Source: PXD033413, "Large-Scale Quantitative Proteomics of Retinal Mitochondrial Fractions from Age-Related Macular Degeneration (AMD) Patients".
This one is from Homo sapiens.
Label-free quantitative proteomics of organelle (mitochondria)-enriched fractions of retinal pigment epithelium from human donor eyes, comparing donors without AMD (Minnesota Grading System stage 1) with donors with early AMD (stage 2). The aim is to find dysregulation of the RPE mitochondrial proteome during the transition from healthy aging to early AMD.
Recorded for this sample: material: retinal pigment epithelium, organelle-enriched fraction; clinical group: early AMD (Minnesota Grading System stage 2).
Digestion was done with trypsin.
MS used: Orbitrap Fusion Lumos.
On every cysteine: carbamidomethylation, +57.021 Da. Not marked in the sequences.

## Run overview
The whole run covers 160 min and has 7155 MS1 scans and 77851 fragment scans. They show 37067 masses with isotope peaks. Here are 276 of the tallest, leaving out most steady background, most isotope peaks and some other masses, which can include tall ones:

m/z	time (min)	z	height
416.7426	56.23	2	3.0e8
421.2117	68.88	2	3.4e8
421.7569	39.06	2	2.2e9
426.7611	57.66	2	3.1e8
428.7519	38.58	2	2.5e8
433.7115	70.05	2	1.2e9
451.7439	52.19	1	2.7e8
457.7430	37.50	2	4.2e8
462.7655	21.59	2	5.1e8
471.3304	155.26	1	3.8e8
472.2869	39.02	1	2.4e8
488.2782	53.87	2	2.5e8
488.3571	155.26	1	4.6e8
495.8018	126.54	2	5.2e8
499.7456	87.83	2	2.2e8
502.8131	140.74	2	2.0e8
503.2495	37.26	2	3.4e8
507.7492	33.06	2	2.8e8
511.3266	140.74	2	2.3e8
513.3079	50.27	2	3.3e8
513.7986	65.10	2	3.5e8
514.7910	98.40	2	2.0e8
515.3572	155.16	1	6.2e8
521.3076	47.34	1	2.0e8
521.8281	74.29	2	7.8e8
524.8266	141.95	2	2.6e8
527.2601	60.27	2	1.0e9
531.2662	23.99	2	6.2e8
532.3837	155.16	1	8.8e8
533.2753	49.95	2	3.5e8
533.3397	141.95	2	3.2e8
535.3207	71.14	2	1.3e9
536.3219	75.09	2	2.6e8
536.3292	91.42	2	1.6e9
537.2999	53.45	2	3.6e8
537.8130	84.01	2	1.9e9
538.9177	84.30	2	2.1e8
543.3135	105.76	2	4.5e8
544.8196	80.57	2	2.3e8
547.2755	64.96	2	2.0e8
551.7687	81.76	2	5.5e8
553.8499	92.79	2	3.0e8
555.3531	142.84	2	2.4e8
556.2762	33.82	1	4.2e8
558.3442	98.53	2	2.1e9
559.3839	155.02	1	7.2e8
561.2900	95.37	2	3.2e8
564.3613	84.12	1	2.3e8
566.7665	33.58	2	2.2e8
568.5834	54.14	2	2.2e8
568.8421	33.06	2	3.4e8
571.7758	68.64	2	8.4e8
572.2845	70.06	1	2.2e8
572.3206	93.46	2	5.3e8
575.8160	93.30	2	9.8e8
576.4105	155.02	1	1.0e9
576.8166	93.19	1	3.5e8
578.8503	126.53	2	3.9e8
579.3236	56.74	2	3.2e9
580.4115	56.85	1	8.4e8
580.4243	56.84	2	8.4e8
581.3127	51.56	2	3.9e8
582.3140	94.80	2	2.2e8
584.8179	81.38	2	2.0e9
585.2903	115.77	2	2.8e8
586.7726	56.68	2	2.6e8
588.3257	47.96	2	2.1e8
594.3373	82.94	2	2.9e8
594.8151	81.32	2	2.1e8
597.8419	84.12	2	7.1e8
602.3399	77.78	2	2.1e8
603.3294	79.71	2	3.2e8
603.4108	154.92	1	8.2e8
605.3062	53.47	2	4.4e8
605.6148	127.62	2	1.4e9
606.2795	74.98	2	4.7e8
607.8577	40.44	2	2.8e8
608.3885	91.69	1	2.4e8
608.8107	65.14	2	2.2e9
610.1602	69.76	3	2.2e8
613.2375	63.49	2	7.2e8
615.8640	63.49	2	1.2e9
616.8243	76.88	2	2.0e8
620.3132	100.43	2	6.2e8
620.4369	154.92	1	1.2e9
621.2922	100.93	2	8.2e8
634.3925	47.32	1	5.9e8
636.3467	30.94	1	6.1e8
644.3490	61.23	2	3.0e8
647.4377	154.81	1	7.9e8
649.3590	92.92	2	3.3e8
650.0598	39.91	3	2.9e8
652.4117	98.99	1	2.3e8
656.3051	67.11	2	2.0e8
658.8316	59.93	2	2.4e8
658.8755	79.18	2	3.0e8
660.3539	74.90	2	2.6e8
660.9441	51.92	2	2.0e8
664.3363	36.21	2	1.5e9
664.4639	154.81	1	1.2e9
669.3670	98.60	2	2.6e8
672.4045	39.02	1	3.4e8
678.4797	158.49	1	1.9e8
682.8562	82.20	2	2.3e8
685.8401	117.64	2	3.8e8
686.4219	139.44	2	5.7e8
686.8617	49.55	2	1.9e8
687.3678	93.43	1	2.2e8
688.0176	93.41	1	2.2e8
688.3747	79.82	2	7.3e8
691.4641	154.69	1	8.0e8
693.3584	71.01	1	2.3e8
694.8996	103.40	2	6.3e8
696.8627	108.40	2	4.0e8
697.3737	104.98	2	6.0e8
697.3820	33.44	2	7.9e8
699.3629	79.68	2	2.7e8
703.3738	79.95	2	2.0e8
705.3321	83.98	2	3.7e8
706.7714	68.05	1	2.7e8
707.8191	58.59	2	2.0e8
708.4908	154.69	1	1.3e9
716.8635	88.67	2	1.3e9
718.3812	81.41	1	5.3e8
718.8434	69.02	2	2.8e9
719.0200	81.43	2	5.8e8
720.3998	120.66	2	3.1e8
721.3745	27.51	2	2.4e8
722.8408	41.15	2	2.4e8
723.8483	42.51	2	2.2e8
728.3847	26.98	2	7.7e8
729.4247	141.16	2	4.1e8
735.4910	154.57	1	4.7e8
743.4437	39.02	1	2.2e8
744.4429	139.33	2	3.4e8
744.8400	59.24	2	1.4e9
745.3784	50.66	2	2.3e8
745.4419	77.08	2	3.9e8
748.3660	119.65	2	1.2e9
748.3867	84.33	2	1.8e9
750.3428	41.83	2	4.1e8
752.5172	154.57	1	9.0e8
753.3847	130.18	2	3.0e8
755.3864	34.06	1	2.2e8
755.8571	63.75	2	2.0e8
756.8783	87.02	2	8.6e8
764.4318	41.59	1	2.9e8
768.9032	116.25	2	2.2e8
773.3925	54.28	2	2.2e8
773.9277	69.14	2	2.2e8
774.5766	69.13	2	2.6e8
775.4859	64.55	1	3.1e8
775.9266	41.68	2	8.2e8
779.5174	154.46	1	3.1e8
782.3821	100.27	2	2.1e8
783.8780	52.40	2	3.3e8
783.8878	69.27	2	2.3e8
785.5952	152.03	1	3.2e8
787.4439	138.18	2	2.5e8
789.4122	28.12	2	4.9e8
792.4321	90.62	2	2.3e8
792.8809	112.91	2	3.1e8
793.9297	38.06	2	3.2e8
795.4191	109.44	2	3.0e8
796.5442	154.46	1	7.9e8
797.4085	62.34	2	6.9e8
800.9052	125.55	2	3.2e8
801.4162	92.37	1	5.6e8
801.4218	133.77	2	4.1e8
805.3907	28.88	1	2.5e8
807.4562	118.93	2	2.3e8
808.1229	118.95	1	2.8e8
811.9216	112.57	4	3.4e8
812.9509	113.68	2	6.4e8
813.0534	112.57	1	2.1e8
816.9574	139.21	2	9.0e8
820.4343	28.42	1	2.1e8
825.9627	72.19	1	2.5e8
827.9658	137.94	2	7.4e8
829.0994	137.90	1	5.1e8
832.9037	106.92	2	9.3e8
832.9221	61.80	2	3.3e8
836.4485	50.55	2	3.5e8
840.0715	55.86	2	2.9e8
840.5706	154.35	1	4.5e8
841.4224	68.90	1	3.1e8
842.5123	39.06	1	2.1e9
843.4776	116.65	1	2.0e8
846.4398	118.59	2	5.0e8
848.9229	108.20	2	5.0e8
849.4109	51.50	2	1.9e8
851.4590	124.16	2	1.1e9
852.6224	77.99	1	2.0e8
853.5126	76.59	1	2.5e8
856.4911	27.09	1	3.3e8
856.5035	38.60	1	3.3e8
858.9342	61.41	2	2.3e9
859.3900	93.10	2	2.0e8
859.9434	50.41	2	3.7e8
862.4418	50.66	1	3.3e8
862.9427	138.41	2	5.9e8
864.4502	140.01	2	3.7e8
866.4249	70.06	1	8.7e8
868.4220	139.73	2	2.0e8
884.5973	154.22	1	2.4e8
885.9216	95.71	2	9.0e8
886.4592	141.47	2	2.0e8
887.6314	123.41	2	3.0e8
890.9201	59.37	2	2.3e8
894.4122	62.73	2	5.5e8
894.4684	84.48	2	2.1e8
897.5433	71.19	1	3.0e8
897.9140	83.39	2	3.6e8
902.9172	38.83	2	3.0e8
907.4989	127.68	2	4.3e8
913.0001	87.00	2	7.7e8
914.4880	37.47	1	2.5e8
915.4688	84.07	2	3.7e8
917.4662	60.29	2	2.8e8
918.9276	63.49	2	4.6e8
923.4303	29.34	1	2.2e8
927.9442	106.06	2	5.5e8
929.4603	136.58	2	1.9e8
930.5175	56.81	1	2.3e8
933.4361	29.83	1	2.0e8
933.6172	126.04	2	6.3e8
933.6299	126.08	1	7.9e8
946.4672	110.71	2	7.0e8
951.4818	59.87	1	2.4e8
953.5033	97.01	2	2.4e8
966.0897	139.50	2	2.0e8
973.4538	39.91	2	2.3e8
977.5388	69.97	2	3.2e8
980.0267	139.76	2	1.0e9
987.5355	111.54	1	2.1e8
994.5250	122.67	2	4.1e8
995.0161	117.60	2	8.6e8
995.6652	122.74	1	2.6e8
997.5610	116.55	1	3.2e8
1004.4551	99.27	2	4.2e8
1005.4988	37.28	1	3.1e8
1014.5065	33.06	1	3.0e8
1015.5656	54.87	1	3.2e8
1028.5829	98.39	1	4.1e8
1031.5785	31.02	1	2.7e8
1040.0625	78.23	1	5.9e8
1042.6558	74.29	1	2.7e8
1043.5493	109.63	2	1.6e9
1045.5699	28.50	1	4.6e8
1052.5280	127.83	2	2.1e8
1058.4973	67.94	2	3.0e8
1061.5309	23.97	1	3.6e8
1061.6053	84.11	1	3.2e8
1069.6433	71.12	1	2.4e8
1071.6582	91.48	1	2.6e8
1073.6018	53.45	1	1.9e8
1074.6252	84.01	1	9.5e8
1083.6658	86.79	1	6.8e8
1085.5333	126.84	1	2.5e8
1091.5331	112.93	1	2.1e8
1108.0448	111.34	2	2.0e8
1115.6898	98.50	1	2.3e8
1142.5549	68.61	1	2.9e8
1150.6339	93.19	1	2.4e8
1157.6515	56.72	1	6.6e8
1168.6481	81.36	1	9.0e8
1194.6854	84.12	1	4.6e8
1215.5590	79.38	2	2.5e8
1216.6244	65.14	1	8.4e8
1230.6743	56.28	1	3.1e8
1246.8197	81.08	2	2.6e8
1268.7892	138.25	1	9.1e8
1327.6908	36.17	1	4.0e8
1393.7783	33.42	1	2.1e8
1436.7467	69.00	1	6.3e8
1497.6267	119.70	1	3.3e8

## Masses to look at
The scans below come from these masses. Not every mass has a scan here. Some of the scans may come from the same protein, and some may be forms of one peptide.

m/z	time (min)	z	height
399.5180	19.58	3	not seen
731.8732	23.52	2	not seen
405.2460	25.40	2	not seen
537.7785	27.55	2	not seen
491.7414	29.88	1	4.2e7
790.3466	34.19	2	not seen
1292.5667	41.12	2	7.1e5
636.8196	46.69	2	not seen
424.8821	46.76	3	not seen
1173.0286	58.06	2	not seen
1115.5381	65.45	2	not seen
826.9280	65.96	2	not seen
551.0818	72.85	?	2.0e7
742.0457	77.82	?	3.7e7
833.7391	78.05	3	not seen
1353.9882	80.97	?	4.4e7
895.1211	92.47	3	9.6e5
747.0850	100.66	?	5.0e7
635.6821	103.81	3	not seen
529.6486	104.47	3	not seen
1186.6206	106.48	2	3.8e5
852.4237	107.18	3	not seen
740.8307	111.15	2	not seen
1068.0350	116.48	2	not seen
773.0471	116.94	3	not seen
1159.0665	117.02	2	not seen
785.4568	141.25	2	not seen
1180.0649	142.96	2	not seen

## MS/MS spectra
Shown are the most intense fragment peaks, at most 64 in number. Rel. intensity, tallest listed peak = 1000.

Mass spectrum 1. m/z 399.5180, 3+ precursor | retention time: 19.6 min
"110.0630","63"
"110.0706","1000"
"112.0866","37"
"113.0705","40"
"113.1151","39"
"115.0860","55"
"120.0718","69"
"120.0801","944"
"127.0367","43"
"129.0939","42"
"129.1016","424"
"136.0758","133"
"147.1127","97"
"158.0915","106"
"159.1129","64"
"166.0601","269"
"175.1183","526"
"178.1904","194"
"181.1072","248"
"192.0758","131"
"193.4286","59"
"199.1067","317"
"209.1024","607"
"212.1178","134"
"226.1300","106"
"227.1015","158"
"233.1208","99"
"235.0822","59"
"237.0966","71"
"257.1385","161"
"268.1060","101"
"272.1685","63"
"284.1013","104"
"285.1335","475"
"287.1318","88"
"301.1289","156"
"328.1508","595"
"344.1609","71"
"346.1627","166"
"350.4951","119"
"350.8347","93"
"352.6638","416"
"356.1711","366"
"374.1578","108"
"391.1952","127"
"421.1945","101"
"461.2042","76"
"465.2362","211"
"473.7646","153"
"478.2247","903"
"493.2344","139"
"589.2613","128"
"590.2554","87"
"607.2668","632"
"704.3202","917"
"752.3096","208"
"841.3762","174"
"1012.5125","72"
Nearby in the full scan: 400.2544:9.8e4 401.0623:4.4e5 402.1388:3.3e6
Assigned peaks: 110.0706 H immonium; 112.0866 R-NH3 immonium; 120.0801 F immonium; 158.0915 y1-NH3; 175.1183 y1; 181.1072 internal HA-CO; 199.1067 internal PE-CO; 209.1024 internal HA; 227.1015 internal PE; 257.1385 a2; 285.1335 b2; 287.1318 y2-NH3; 346.1627 internal HAH; 350.4951 y9³⁺; 352.6638 y6²⁺; 356.1711 b3; 391.1952 y3; 421.1945 y7²⁺; 461.2042 y4-NH3; 465.2362 a4; 478.2247 y4; 493.2344 b4; 589.2613 y5-H2O; 607.2668 y5; 704.3202 y6; 841.3762 y7
Possible sequences:
#1 FHAHPESSER | 99%
From: Myomegalin (PDE4DIP, Q5VU43)

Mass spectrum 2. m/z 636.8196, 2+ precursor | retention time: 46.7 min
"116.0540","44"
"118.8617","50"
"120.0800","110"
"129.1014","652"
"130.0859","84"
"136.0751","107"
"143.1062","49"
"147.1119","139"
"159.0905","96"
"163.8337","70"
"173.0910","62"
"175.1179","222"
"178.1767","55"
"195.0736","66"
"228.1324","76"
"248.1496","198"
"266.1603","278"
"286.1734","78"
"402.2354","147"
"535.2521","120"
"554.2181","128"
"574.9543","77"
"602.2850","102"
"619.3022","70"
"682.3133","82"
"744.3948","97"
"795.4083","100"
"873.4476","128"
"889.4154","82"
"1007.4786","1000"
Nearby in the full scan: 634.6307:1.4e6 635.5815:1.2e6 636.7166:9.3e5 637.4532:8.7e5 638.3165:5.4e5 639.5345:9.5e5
Assigned peaks: 120.0800 F immonium; 129.1014 y1-H2O; 130.0859 y1-NH3; 147.1119 y1; 159.0905 W immonium; 248.1496 b2-H2O; 266.1603 b2; 535.2521 y4; 682.3133 y5; 795.4083 y6; 1007.4786 y8
Possible sequences:
#1 HKPDLFSWDK | 99%
From: Utrophin (UTRN, P46939)

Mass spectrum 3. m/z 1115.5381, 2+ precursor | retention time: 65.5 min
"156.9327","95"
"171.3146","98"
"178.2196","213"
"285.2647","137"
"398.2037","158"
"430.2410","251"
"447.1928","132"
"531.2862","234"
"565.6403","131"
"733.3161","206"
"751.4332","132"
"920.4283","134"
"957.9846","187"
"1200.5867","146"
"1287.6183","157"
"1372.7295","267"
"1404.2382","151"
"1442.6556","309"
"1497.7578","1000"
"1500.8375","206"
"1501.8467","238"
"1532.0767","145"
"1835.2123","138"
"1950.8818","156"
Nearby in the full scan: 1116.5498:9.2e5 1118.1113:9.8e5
Assigned peaks: 430.2410 y4; 447.1928 b4; 531.2862 y5; 733.3161 b7; 957.9846 y18²⁺; 1200.5867 y11; 1287.6183 y12; 1497.7578 y14
Possible sequences:
#1 DSLMSQAPISNQQAEVTPTGR | 90%
From: Myomegalin (PDE4DIP, Q5VU43)

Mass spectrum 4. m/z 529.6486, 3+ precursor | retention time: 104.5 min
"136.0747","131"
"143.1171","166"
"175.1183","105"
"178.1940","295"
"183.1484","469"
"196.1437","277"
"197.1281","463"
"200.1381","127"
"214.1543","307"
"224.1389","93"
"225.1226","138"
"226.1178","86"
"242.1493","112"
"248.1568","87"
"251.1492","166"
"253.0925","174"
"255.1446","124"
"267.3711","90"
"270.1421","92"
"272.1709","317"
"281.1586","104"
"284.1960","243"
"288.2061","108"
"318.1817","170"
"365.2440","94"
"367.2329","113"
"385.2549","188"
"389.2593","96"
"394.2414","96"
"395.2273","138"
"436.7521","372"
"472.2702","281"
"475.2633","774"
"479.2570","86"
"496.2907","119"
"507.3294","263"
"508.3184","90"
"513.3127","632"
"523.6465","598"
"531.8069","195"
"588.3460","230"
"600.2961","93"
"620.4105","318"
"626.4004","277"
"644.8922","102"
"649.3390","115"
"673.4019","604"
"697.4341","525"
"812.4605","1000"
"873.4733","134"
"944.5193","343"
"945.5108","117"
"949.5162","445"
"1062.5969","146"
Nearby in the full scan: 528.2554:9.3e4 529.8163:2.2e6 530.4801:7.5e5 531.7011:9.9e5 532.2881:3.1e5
Assigned peaks: 175.1183 y1; 214.1543 a2; 224.1389 b2-H2O; 225.1226 b2-NH3; 242.1493 b2; 251.1492 internal LH; 253.0925 internal HD; 255.1446 y2-NH3; 272.1709 y2; 281.1586 b3-H2O; 284.1960 internal LGL; 385.2549 y3; 394.2414 b4-H2O; 395.2273 b4-NH3; 436.7521 b8-H2O²⁺; 472.2702 b9-H2O²⁺; 475.2633 y8²⁺; 479.2570 internal LLHD; 496.2907 y4-NH3; 507.3294 b5-H2O; 513.3127 y4; 523.6465 precursor-H2O³⁺; 531.8069 y9²⁺; 588.3460 y10²⁺; 620.4105 b6-H2O; 626.4004 y5; 644.8922 y11²⁺; 673.4019 y12²⁺; 697.4341 y6; 812.4605 y7; 873.4733 b8-NH3; 944.5193 b9-NH3; 949.5162 y8; 1062.5969 y9
Possible sequences:
#1 QLGLLLHDAIQIPR | 99%
From: Utrophin (UTRN, P46939)

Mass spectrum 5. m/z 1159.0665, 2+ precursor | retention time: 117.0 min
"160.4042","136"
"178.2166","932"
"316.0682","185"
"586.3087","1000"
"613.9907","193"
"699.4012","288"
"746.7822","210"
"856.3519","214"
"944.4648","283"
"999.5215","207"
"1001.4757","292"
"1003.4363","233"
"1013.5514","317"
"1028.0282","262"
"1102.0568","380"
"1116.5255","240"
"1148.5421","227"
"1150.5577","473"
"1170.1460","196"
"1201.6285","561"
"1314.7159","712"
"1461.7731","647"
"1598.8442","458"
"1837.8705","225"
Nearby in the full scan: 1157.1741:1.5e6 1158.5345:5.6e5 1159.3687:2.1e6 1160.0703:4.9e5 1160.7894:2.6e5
Assigned peaks: 586.3087 y4; 699.4012 y5; 856.3519 b8; 999.5215 y17²⁺; 1003.4363 b9; 1013.5514 y8; 1028.0282 y18²⁺; 1116.5255 b10; 1150.5577 precursor-NH3²⁺; 1201.6285 y10; 1314.7159 y11; 1461.7731 y12; 1598.8442 y13
Possible sequences:
#1 DFGPSSQHFLSTSVQLPWQR | 90%
From: Utrophin (UTRN, P46939)

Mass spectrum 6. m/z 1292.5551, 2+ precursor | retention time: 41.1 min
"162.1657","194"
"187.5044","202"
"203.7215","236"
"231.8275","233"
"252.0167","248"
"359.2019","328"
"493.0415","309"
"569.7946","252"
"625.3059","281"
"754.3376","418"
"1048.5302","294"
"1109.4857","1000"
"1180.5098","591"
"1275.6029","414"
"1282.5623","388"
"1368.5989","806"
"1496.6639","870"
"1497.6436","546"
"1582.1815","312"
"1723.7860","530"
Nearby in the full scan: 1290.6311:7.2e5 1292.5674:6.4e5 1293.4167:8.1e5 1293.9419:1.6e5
Assigned peaks: 359.2019 y3; 625.3059 y5; 754.3376 y6; 1109.4857 y9; 1180.5098 y10; 1368.5989 y12; 1496.6639 y13; 1723.7860 y15
Possible sequences:
#1 ECEEEAINIQSTAPEEEHESPR | 90%
From: Utrophin (UTRN, P46939)

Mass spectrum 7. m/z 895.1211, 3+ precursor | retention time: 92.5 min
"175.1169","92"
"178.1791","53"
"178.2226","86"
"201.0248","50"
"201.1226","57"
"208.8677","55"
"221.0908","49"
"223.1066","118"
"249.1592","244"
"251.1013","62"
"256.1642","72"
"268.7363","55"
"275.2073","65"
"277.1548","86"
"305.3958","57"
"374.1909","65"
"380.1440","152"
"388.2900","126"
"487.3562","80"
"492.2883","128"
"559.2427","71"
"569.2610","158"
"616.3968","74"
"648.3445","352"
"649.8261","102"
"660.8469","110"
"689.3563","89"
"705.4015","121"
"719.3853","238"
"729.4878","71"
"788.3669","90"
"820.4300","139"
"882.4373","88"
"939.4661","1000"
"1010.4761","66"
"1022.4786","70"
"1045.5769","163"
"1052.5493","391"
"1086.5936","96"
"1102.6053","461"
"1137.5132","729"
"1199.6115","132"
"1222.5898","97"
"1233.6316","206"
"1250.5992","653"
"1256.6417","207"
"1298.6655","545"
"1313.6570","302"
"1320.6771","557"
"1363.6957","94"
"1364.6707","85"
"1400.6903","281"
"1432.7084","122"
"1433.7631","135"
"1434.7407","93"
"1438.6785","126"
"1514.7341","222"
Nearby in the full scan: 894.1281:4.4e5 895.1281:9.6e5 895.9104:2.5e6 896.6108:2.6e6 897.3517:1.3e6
Assigned peaks: 201.1226 internal IS; 256.1642 b3; 275.2073 y2; 388.2900 y3; 487.3562 y4; 492.2883 b5; 569.2610 b11²⁺; 616.3968 y5; 660.8469 y12²⁺; 705.4015 b7; 729.4878 y6; 820.4300 b8; 1022.4786 b10; 1045.5769 y9; 1102.6053 y10; 1137.5132 b11; 1233.6316 y11; 1250.5992 b12; 1320.6771 y12; 1363.6957 b13; 1432.7084 b14-H2O; 1433.7631 y13
Possible sequences:
#1 AAIVHNVDSDDLISMGSNDIEVLKK | 99%
From: E3 ubiquitin-protein ligase RNF13 (RNF13, O43567)
Looks chimeric with: YLNSGGFIGYAPYVNR/2 at m/z 895.94, with 175.1169 y1; 277.1548 b2; 648.3445 y5; 719.3853 y6; 882.4373 y7; 939.4661 y8; 1052.5493 y9; 1199.6115 y10; 1256.6417 y11; 1313.6570 y12; 1400.6903 y13; 1514.7341 y14

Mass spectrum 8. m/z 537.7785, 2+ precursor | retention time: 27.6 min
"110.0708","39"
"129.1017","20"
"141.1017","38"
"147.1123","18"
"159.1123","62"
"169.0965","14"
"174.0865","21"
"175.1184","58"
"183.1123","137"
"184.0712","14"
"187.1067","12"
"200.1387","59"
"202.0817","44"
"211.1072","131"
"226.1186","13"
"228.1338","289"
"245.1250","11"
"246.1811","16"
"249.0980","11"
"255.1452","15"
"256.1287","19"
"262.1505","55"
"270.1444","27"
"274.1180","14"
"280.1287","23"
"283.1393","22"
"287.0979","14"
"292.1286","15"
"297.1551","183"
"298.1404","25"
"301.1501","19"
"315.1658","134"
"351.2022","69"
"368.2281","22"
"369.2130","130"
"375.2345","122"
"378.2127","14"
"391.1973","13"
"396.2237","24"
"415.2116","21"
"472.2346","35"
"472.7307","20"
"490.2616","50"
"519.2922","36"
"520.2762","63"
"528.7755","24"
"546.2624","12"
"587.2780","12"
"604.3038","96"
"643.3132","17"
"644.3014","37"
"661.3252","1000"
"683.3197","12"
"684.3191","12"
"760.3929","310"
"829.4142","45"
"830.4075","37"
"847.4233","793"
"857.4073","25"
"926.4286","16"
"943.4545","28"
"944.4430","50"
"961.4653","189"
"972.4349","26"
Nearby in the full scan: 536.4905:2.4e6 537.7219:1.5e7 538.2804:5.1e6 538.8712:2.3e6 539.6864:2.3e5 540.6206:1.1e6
Assigned peaks: 159.1123 internal SV-CO; 169.0965 internal SV-H2O; 174.0865 internal NS-CO; 175.1184 y1; 184.0712 internal NS-H2O; 187.1067 internal SV; 200.1387 a2; 202.0817 internal NS; 211.1072 b2-NH3; 228.1338 b2; 245.1250 y2-NH3; 262.1505 y2; 283.1393 internal NSV-H2O; 287.0979 internal GND; 297.1551 b3-H2O; 298.1404 b3-NH3; 301.1501 internal NSV; 315.1658 b3; 375.2345 y3; 396.2237 b4-H2O; 415.2116 y8-H2O²⁺; 472.2346 y9-H2O²⁺; 490.2616 y4; 528.7755 precursor-H2O²⁺; 587.2780 y5-NH3; 604.3038 y5; 643.3132 y6-H2O; 644.3014 y6-NH3; 661.3252 y6; 760.3929 y7; 829.4142 y8-H2O; 847.4233 y8; 943.4545 y9-H2O; 944.4430 y9-NH3; 961.4653 y9
Possible sequences:
#1 LNSVGNDLSR | 99%
From: Integrin beta-8 (ITGB8, P26012)

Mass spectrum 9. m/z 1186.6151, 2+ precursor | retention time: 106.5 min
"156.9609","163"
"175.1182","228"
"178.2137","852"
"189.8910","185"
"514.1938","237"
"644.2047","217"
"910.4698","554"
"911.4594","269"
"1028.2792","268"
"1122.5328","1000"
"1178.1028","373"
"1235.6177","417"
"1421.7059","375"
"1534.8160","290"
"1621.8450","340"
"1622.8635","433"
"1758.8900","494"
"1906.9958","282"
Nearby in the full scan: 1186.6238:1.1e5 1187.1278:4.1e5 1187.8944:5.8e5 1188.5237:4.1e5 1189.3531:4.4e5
Assigned peaks: 175.1182 y1; 910.4698 y8; 1122.5328 y10; 1178.1028 precursor-NH3²⁺; 1235.6177 y11; 1421.7059 y13; 1534.8160 y14; 1621.8450 y15; 1758.8900 y16
Possible sequences:
#1 MLAQAVHSLSVIPDSGYISEVR | 90%
From: TNF receptor-associated factor 6 (TRAF6, Q9Y4K3)

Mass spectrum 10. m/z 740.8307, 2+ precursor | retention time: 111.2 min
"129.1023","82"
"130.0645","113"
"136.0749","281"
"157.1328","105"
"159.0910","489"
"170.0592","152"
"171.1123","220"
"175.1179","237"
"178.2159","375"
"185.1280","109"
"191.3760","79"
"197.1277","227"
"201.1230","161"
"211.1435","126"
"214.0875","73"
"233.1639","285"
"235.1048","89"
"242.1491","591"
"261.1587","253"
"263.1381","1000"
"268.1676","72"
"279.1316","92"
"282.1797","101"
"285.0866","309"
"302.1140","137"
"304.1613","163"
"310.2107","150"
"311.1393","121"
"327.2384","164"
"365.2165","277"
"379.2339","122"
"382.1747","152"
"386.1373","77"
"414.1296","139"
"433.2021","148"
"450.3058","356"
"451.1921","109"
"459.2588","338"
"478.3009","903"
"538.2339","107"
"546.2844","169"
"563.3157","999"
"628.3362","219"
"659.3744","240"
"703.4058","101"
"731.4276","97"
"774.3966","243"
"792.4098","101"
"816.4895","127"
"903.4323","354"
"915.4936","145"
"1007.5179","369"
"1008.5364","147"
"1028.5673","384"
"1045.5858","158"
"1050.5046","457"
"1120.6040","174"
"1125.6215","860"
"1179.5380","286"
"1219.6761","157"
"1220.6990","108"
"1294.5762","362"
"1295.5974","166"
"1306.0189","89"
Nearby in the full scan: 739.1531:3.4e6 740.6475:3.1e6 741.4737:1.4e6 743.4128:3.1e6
Assigned peaks: 159.0910 W immonium; 175.1179 y1; 302.1140 b2; 304.1613 y2; 433.2021 y3; 546.2844 y4; 659.3744 y5; 774.3966 y6; 903.4323 y7; 1050.5046 y8; 1179.5380 y9; 1294.5762 y10
Possible sequences:
#1 WDEFEDILEER | 99%
From: Dihydroxyacetone phosphate acyltransferase (GNPAT, O15228)

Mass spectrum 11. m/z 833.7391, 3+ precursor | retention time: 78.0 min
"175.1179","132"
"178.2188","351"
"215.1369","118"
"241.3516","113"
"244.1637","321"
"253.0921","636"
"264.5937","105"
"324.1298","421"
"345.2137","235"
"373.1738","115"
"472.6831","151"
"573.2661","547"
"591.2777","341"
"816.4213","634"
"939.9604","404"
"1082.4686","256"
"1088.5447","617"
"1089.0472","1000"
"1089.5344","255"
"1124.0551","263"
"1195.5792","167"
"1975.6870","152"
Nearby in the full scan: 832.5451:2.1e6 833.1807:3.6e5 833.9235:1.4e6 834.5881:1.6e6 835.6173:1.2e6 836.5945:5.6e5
Assigned peaks: 175.1179 y1; 253.0921 b2; 324.1298 b3; 939.9604 y17²⁺; 1088.5447 y20²⁺; 1089.0472 y20²⁺ iso1; 1124.0551 y21²⁺
Possible sequences:
#1 DHAPSIPTSPFGDSLESSTELRR | 60%
#2 something else | 40%
From: Microtubule cross-linking factor 1 (MTCL1, Q9Y4B5), if the peptide is right

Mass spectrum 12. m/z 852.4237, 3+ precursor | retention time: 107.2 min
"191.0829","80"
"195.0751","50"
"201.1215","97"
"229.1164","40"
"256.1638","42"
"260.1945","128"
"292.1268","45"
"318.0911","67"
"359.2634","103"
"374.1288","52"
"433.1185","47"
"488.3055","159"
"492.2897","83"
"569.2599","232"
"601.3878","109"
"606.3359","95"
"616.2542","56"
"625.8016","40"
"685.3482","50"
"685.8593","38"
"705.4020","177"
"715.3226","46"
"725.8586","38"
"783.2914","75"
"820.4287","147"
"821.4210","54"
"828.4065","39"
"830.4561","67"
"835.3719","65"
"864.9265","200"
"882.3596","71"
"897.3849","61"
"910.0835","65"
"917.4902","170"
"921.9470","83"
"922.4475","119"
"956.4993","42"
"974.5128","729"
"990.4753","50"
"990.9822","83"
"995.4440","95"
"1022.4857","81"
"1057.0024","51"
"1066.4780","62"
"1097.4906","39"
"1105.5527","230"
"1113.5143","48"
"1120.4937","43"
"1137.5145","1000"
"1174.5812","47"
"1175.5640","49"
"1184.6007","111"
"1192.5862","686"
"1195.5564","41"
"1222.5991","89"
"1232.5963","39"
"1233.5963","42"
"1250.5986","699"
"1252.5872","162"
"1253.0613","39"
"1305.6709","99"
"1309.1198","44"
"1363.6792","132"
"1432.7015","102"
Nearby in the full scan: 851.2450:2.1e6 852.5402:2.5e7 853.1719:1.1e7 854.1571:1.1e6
Relative to scan 7, this peptide measures about 128.09 Da lighter. Recurring here: that scan's b5, b7, b8, b10, b11, b11²⁺, b12 and b13. Moved by the same mass: scan 7's y3 to 260.1945 (y2 here), y4 to 359.2634 (y3 here), y5 to 488.3055 (y4 here), y6 to 601.3878 (y5 here), y9 to 917.4902 (y8 here).
Assigned peaks: 201.1215 internal IS; 229.1164 internal DL; 256.1638 b3; 260.1945 y2; 318.0911 internal DSD; 359.2634 y3; 374.1288 internal GSND; 433.1185 internal DSDD; 488.3055 y4; 492.2897 b5; 569.2599 b11²⁺; 601.3878 y5; 606.3359 b6; 625.8016 b12²⁺; 705.4020 b7; 725.8586 b14²⁺; 820.4287 b8; 830.4561 y7; 917.4902 y8; 956.4993 y9-H2O; 974.5128 y9; 1022.4857 b10; 1105.5527 y10; 1120.4937 b11-NH3; 1137.5145 b11; 1174.5812 y11-H2O; 1175.5640 y11-NH3; 1192.5862 y11; 1222.5991 a12; 1232.5963 b12-H2O; 1233.5963 b12-H2O iso1; 1250.5986 b12; 1305.6709 y12; 1363.6792 b13; 1432.7015 b14-H2O
Possible sequences:
#1 AAIVHNVDSDDLISMGSNDIEVLK | 99%
From: E3 ubiquitin-protein ligase RNF13 (RNF13, O43567)

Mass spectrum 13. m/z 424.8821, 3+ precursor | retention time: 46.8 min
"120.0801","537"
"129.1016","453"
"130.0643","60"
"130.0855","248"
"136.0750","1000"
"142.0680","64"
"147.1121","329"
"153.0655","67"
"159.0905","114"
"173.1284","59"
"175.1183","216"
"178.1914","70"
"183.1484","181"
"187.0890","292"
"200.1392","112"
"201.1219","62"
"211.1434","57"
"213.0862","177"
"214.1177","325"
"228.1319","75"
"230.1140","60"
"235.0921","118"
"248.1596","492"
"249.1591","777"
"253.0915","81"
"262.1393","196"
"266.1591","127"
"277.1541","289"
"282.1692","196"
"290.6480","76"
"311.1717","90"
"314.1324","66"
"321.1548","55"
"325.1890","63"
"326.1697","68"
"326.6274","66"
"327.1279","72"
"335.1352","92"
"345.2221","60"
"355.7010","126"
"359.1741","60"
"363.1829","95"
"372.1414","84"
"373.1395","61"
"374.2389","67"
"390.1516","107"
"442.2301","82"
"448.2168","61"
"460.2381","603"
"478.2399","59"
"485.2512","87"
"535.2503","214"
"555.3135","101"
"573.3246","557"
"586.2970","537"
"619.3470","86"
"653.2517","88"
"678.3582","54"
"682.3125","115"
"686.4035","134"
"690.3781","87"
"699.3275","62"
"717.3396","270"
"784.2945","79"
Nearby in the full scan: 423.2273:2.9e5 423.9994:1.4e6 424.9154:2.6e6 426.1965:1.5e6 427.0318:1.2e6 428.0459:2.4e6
Same neutral mass as scan 2, at another charge and at about the same time. The peaks in common include scan 2's b2, y1, y4 and y5.
Assigned peaks: 120.0801 F immonium; 129.1016 y1-H2O; 130.0855 y1-NH3; 147.1121 y1; 159.0905 W immonium; 262.1393 y2; 266.1591 b2; 326.1697 internal PDL; 448.2168 y3; 478.2399 b4; 535.2503 y4; 682.3125 y5
Possible sequences:
#1 HKPDLFSWDK | 99%
From: Utrophin (UTRN, P46939)

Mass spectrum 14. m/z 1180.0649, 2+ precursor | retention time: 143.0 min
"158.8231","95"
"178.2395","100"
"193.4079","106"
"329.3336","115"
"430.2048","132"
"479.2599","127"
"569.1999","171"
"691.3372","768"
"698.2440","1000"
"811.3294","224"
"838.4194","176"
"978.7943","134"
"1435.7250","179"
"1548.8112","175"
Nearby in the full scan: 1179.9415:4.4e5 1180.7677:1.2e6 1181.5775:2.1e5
Assigned peaks: 479.2599 y4; 569.1999 b5; 691.3372 y6; 698.2440 b6; 811.3294 b7; 838.4194 y7; 1435.7250 y12; 1548.8112 y13
Possible sequences:
#1 CPVDN(-nh3)EILLENQLFPDNFAK | 35%
#2 something else | 65%
From: TNF receptor-associated factor 6 (TRAF6, Q9Y4K3), if the peptide is right

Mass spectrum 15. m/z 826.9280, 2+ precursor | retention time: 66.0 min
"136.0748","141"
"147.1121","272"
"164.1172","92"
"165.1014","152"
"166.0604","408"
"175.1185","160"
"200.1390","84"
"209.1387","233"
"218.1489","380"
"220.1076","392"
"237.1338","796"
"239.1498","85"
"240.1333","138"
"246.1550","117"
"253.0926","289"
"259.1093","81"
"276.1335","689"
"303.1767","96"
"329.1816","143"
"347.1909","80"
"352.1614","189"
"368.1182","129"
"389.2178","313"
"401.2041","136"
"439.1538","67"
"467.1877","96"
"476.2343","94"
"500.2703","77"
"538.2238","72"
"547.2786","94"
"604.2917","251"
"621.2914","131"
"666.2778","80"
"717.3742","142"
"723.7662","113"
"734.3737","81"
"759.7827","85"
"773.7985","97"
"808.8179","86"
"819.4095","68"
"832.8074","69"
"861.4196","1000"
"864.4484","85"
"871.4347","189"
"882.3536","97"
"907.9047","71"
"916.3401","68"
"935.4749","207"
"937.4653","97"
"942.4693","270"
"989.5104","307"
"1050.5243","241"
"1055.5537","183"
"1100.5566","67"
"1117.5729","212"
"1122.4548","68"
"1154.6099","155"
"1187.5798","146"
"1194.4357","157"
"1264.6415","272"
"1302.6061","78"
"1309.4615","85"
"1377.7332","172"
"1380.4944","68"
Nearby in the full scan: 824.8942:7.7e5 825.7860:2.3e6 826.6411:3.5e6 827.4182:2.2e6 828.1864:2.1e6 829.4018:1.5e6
Assigned peaks: 175.1185 y1; 259.1093 b2-NH3; 276.1335 b2; 303.1767 y2; 389.2178 b3; 861.4196 y7; 989.5104 y8; 1117.5729 y9; 1264.6415 y10; 1377.7332 y11
Possible sequences:
#1 FQLFQKPANFEQR | 99%
From: Utrophin (UTRN, P46939)
Looks chimeric with: VTAEVVLAHLGGGSTSR/2 at m/z 827.45, with 401.2041 b4; 500.2703 b5; 621.2914 y7; 734.3737 y8; 871.4347 y9; 942.4693 y10; 1055.5537 y11

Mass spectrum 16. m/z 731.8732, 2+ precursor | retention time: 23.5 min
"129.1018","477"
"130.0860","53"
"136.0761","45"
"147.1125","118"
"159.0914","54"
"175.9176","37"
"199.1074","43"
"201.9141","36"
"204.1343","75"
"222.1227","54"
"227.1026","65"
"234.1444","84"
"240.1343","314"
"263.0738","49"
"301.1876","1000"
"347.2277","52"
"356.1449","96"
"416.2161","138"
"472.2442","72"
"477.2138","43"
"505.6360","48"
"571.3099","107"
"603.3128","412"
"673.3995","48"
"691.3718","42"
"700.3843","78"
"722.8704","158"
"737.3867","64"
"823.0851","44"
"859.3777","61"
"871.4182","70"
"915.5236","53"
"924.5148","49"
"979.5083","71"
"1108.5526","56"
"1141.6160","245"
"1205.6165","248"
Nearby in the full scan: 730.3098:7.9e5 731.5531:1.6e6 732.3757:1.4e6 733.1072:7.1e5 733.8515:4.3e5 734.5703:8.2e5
Assigned peaks: 129.1018 y1-H2O; 130.0860 y1-NH3; 147.1125 y1; 234.1444 y2; 240.1343 b2-H2O; 347.2277 y3; 356.1449 internal PEE; 571.3099 y10-CH4SO²⁺; 603.3128 y10²⁺; 722.8704 precursor-H2O²⁺; 737.3867 y6; 979.5083 y8; 1108.5526 y9; 1205.6165 y10
Possible sequences:
#1 EKPEEIKM(ox)DISK | 99%
From: Integrin beta-8 (ITGB8, P26012)

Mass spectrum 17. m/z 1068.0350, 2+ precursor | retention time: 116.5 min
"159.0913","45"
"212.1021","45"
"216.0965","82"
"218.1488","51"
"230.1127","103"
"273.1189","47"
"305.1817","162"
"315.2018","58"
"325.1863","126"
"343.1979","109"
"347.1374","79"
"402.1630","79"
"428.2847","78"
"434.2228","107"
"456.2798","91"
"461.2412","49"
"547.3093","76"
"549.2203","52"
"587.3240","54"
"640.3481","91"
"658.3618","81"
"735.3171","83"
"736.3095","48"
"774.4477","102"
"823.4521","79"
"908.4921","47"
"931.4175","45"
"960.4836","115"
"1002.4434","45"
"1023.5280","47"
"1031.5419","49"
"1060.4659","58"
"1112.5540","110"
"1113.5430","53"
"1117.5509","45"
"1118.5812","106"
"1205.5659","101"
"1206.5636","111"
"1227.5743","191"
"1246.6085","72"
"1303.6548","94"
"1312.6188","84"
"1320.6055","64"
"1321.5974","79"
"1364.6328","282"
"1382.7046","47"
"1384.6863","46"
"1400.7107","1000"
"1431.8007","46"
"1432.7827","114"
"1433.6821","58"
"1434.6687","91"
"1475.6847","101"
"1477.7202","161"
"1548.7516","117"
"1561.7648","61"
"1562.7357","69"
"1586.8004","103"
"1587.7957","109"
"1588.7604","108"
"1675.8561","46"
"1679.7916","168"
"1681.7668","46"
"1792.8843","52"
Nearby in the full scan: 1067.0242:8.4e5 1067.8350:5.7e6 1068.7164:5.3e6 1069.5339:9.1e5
Assigned peaks: 212.1021 b3-H2O; 218.1488 y2; 230.1127 b3; 305.1817 y3; 315.2018 a4; 325.1863 b4-H2O; 343.1979 b4; 428.2847 a5; 434.2228 y4; 456.2798 b5; 547.3093 y5; 587.3240 b6; 640.3481 b7-H2O; 658.3618 b7; 823.4521 y7; 908.4921 b9; 1023.5280 b10; 1112.5540 y10; 1227.5743 y11; 1312.6188 b13; 1364.6328 y12; 1475.6847 b14; 1477.7202 y13; 1548.7516 y14; 1588.7604 b15; 1679.7916 y15; 1792.8843 y16
Possible sequences:
#1 AGTLIMALHDSSDYLLESAK | 99%
From: Ceramide synthase 2 (CERS2, Q96G23)

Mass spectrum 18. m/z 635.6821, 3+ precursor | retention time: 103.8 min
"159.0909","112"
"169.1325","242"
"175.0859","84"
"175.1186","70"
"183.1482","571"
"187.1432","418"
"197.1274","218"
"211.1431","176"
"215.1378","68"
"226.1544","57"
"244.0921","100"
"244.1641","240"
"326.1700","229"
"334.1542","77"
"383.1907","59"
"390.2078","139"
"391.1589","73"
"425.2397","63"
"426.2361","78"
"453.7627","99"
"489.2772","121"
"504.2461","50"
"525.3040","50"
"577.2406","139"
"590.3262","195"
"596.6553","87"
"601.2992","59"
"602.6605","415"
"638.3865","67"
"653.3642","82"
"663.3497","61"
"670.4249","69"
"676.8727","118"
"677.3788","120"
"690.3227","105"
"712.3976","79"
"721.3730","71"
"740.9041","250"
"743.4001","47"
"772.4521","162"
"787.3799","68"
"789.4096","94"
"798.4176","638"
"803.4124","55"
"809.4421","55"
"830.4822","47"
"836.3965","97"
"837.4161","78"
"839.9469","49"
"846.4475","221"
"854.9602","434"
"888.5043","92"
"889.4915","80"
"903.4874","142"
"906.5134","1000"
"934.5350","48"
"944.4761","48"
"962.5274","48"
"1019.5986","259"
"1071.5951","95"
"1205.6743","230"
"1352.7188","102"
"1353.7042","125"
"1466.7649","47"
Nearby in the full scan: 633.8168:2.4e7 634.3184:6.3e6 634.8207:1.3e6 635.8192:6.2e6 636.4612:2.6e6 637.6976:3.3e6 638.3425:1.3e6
Assigned peaks: 159.0909 W immonium; 169.1325 a2; 183.1482 internal PL-CO; 197.1274 b2; 211.1431 internal PL; 226.1544 y2-H2O; 244.0921 internal DGA; 244.1641 y2; 326.1700 internal PLD; 334.1542 internal FW; 383.1907 internal PLDG; 391.1589 internal DGAF; 425.2397 b4; 453.7627 y9²⁺; 601.2992 internal PLDGAF; 602.6605 y17³⁺; 653.3642 y7; 676.8727 y12²⁺; 677.3788 y12²⁺ iso1; 712.3976 y13²⁺; 740.9041 y14²⁺; 789.4096 y15-H2O²⁺; 798.4176 y15²⁺; 846.4475 y16-NH3²⁺; 854.9602 y16²⁺; 888.5043 y9-H2O; 889.4915 y9-NH3; 903.4874 y17²⁺; 906.5134 y9; 1019.5986 y10; 1205.6743 y11
Possible sequences:
#1 VPLDGAFWIPRPPAGSPK | 99%
From: Interferon-induced transmembrane protein 10 (IFITM10, A6NMD0)

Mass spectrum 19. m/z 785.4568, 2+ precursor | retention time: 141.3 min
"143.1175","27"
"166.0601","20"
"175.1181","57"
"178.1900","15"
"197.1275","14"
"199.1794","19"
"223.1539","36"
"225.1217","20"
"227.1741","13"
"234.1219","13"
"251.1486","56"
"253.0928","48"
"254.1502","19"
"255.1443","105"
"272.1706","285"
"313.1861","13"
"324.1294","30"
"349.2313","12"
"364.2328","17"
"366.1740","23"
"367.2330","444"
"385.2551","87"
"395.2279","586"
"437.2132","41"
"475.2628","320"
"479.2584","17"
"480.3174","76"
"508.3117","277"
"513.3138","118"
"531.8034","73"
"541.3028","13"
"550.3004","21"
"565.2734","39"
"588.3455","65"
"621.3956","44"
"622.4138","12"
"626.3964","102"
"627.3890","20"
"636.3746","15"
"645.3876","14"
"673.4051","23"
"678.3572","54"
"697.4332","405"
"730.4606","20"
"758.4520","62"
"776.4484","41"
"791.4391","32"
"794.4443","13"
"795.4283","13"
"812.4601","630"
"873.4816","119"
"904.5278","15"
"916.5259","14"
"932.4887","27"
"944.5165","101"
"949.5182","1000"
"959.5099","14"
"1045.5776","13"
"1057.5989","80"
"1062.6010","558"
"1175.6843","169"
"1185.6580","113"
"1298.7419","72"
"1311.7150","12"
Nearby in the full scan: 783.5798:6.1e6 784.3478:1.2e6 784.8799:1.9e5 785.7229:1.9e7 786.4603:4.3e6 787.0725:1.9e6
Against scan 4, this peptide measures about 17.02 Da lighter. Recurring here: scan 4's y6, y7, y8, y8²⁺, y9, y9²⁺, y10²⁺ and y12²⁺. Shifted by that mass: scan 4's b2 to 225.1217.
Assigned peaks: 175.1181 y1; 197.1275 a2; 199.1794 internal LL-CO; 223.1539 internal LH-CO; 225.1217 b2; 227.1741 internal LL; 251.1486 internal LH; 253.0928 internal HD; 254.1502 a3; 255.1443 y2-NH3; 272.1706 y2; 313.1861 internal AIQ; 324.1294 internal HDA; 364.2328 internal LLH; 366.1740 internal LHD; 367.2330 a4; 385.2551 y3; 395.2279 b4; 437.2132 internal LHDA; 475.2628 y8²⁺; 479.2584 internal LLHD; 480.3174 a5; 508.3117 b5; 513.3138 y4; 531.8034 y9²⁺; 588.3455 y10²⁺; 621.3956 b6; 626.3964 y5; 636.3746 y11-NH3²⁺; 673.4051 y12²⁺; 697.4332 y6; 730.4606 a7; 758.4520 b7; 776.4484 precursor-H2O²⁺; 794.4443 y7-H2O; 795.4283 y7-NH3; 812.4601 y7; 873.4816 b8; 916.5259 a9; 932.4887 y8-NH3; 944.5165 b9; 949.5182 y8; 1045.5776 y9-NH3; 1057.5989 b10; 1062.6010 y9; 1175.6843 y10; 1185.6580 b11; 1298.7419 b12
Possible sequences:
#1 (pyro)-QLGLLLHDAIQIPR | 99%
From: Utrophin (UTRN, P46939)

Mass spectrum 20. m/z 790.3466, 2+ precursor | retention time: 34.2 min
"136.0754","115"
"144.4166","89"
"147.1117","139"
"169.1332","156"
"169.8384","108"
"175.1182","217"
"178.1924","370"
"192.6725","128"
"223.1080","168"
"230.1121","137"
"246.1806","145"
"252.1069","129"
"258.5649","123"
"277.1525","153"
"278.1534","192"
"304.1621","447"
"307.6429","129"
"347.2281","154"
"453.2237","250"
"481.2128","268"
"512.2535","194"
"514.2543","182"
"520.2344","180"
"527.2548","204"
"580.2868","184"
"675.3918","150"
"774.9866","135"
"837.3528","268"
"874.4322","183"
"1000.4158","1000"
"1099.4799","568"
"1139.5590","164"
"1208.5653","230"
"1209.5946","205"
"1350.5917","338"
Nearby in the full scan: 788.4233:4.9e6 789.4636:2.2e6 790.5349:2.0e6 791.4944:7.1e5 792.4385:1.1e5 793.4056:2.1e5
Assigned peaks: 136.0754 Y immonium; 175.1182 y1; 230.1121 b2; 453.2237 a5; 481.2128 b5; 520.2344 y4; 580.2868 b6; 837.3528 y6; 1000.4158 y7; 1099.4799 y8; 1350.5917 y11
Possible sequences:
#1 TQGGHVYMWGQCR | 99%
From: RCC1 and BTB domain-containing protein 2 (RCBTB2, O95199) (or a close relative)

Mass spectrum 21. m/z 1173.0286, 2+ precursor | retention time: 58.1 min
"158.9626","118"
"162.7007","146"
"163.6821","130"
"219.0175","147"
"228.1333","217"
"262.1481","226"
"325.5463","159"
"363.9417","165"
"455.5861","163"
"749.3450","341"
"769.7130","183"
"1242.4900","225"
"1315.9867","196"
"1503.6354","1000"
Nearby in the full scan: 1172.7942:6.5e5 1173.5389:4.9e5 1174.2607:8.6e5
Assigned peaks: 228.1333 b2; 262.1481 y2; 749.3450 y7; 1503.6354 y14
Possible sequences:
#1 VQISEVDAPPEGDQMPSSTDSR | 60%
#2 something else | 40%
From: Ras association domain-containing protein 2 (RASSF2, P50749), if the peptide is right

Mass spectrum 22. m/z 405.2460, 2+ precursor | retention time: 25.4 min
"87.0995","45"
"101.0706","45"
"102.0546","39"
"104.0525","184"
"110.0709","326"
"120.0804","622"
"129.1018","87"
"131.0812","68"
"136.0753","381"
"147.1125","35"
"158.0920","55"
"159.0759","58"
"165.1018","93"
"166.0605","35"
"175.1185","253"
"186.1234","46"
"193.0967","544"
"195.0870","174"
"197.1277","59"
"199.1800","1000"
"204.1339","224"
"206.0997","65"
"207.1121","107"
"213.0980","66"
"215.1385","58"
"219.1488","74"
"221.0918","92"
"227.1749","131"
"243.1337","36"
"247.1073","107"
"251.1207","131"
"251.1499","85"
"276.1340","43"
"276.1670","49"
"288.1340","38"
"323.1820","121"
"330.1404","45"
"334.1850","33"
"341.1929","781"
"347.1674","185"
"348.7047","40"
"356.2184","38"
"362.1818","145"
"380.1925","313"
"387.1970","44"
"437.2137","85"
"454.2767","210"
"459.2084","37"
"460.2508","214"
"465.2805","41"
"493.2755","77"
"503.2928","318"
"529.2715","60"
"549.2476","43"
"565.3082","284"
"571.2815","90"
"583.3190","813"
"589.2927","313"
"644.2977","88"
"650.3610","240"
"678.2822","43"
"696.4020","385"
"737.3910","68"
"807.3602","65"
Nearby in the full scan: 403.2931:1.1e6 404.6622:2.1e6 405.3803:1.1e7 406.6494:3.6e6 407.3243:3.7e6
Assigned peaks: 102.0546 E immonium; 110.0709 H immonium; 129.1018 y1-H2O; 147.1125 y1; 186.1234 y2-H2O; 199.1800 a2; 204.1339 y2; 227.1749 b2; 323.1820 y3-H2O; 341.1929 y3; 348.7047 y6²⁺; 356.2184 b3; 362.1818 internal EIH-H2O; 380.1925 internal EIH; 437.2137 internal EIHG; 454.2767 y4; 493.2755 internal IEIH; 565.3082 y5-H2O; 583.3190 y5; 696.4020 y6
Possible sequences:
#1 LIEIHGK | 99%
From: BOS complex subunit NOMO2 (NOMO2, Q5JPE7) (or a close relative)

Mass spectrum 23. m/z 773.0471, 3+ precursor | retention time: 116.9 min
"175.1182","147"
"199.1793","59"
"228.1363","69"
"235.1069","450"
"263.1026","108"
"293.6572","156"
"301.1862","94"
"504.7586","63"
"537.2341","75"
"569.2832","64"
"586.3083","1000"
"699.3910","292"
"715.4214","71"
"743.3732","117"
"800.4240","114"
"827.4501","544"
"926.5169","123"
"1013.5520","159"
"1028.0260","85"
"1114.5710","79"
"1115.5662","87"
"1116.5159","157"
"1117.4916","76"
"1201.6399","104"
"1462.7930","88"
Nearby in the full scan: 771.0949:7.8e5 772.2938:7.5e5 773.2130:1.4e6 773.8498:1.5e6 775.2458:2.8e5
The same neutral mass as scan 5, in a different charge state and at about the same time. Shared peaks include that scan's b10, y4, y5, y8, y10 and y18²⁺.
Assigned peaks: 175.1182 y1; 235.1069 a2; 263.1026 b2; 293.6572 y4²⁺; 569.2832 y4-NH3; 586.3083 y4; 699.3910 y5; 827.4501 y6; 926.5169 y7; 1013.5520 y8; 1028.0260 y18²⁺; 1116.5159 b10; 1201.6399 y10
Possible sequences:
#1 DFGPSSQHFLSTSVQLPWQR | 90%
From: Utrophin (UTRN, P46939)

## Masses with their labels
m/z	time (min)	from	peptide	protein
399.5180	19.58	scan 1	FHAHPESSER	PDE4DIP
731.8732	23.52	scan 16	EKPEEIKM(ox)DISK	ITGB8
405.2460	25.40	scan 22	LIEIHGK	NOMO2 (or a close relative)
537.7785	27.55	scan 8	LNSVGNDLSR	ITGB8
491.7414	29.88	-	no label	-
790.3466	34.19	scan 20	TQGGHVYMWGQCR	RCBTB2 (or a close relative)
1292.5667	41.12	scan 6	ECEEEAINIQSTAPEEEHESPR	UTRN
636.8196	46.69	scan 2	HKPDLFSWDK	UTRN
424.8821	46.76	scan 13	HKPDLFSWDK	UTRN
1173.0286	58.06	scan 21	VQISEVDAPPEGDQMPSSTDSR (uncertain)	RASSF2, if the peptide is right
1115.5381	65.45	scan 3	DSLMSQAPISNQQAEVTPTGR	PDE4DIP
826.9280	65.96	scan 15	FQLFQKPANFEQR	UTRN
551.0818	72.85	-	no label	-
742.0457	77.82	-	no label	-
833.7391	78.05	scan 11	DHAPSIPTSPFGDSLESSTELRR (uncertain)	MTCL1, if the peptide is right
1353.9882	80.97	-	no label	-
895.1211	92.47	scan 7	AAIVHNVDSDDLISMGSNDIEVLKK	RNF13
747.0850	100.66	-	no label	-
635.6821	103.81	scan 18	VPLDGAFWIPRPPAGSPK	IFITM10
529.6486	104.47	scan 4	QLGLLLHDAIQIPR	UTRN
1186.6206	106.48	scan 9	MLAQAVHSLSVIPDSGYISEVR	TRAF6
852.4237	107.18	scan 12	AAIVHNVDSDDLISMGSNDIEVLK	RNF13
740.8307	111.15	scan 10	WDEFEDILEER	GNPAT
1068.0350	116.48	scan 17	AGTLIMALHDSSDYLLESAK	CERS2
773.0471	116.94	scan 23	DFGPSSQHFLSTSVQLPWQR	UTRN
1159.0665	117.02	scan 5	DFGPSSQHFLSTSVQLPWQR	UTRN
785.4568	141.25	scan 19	(pyro)-QLGLLLHDAIQIPR	UTRN
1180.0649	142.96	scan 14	CPVDN(-nh3)EILLENQLFPDNFAK (only a guess)	TRAF6, if the peptide is right

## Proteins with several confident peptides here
- Scans 1 and 3: 2 peptides of Myomegalin (PDE4DIP, Q5VU43). These scans cover residues 688-708 and 890-899 of its 2346 residues.
- Scans 2, 4, 5, 6, 13, 15, 19 and 23: 5 peptides of Utrophin (UTRN, P46939). These scans cover residues 192-201, 276-297, 1431-1443, 2801-2820 and 2990-3003 of its 3433 residues.
- Scans 7 and 12: 2 peptides of E3 ubiquitin-protein ligase RNF13 (RNF13, O43567). These scans cover residues 118-142 of its 381 residues.
- Scans 8 and 16: 2 peptides of Integrin beta-8 (ITGB8, P26012). These scans cover residues 166-175 and 747-758 of its 769 residues.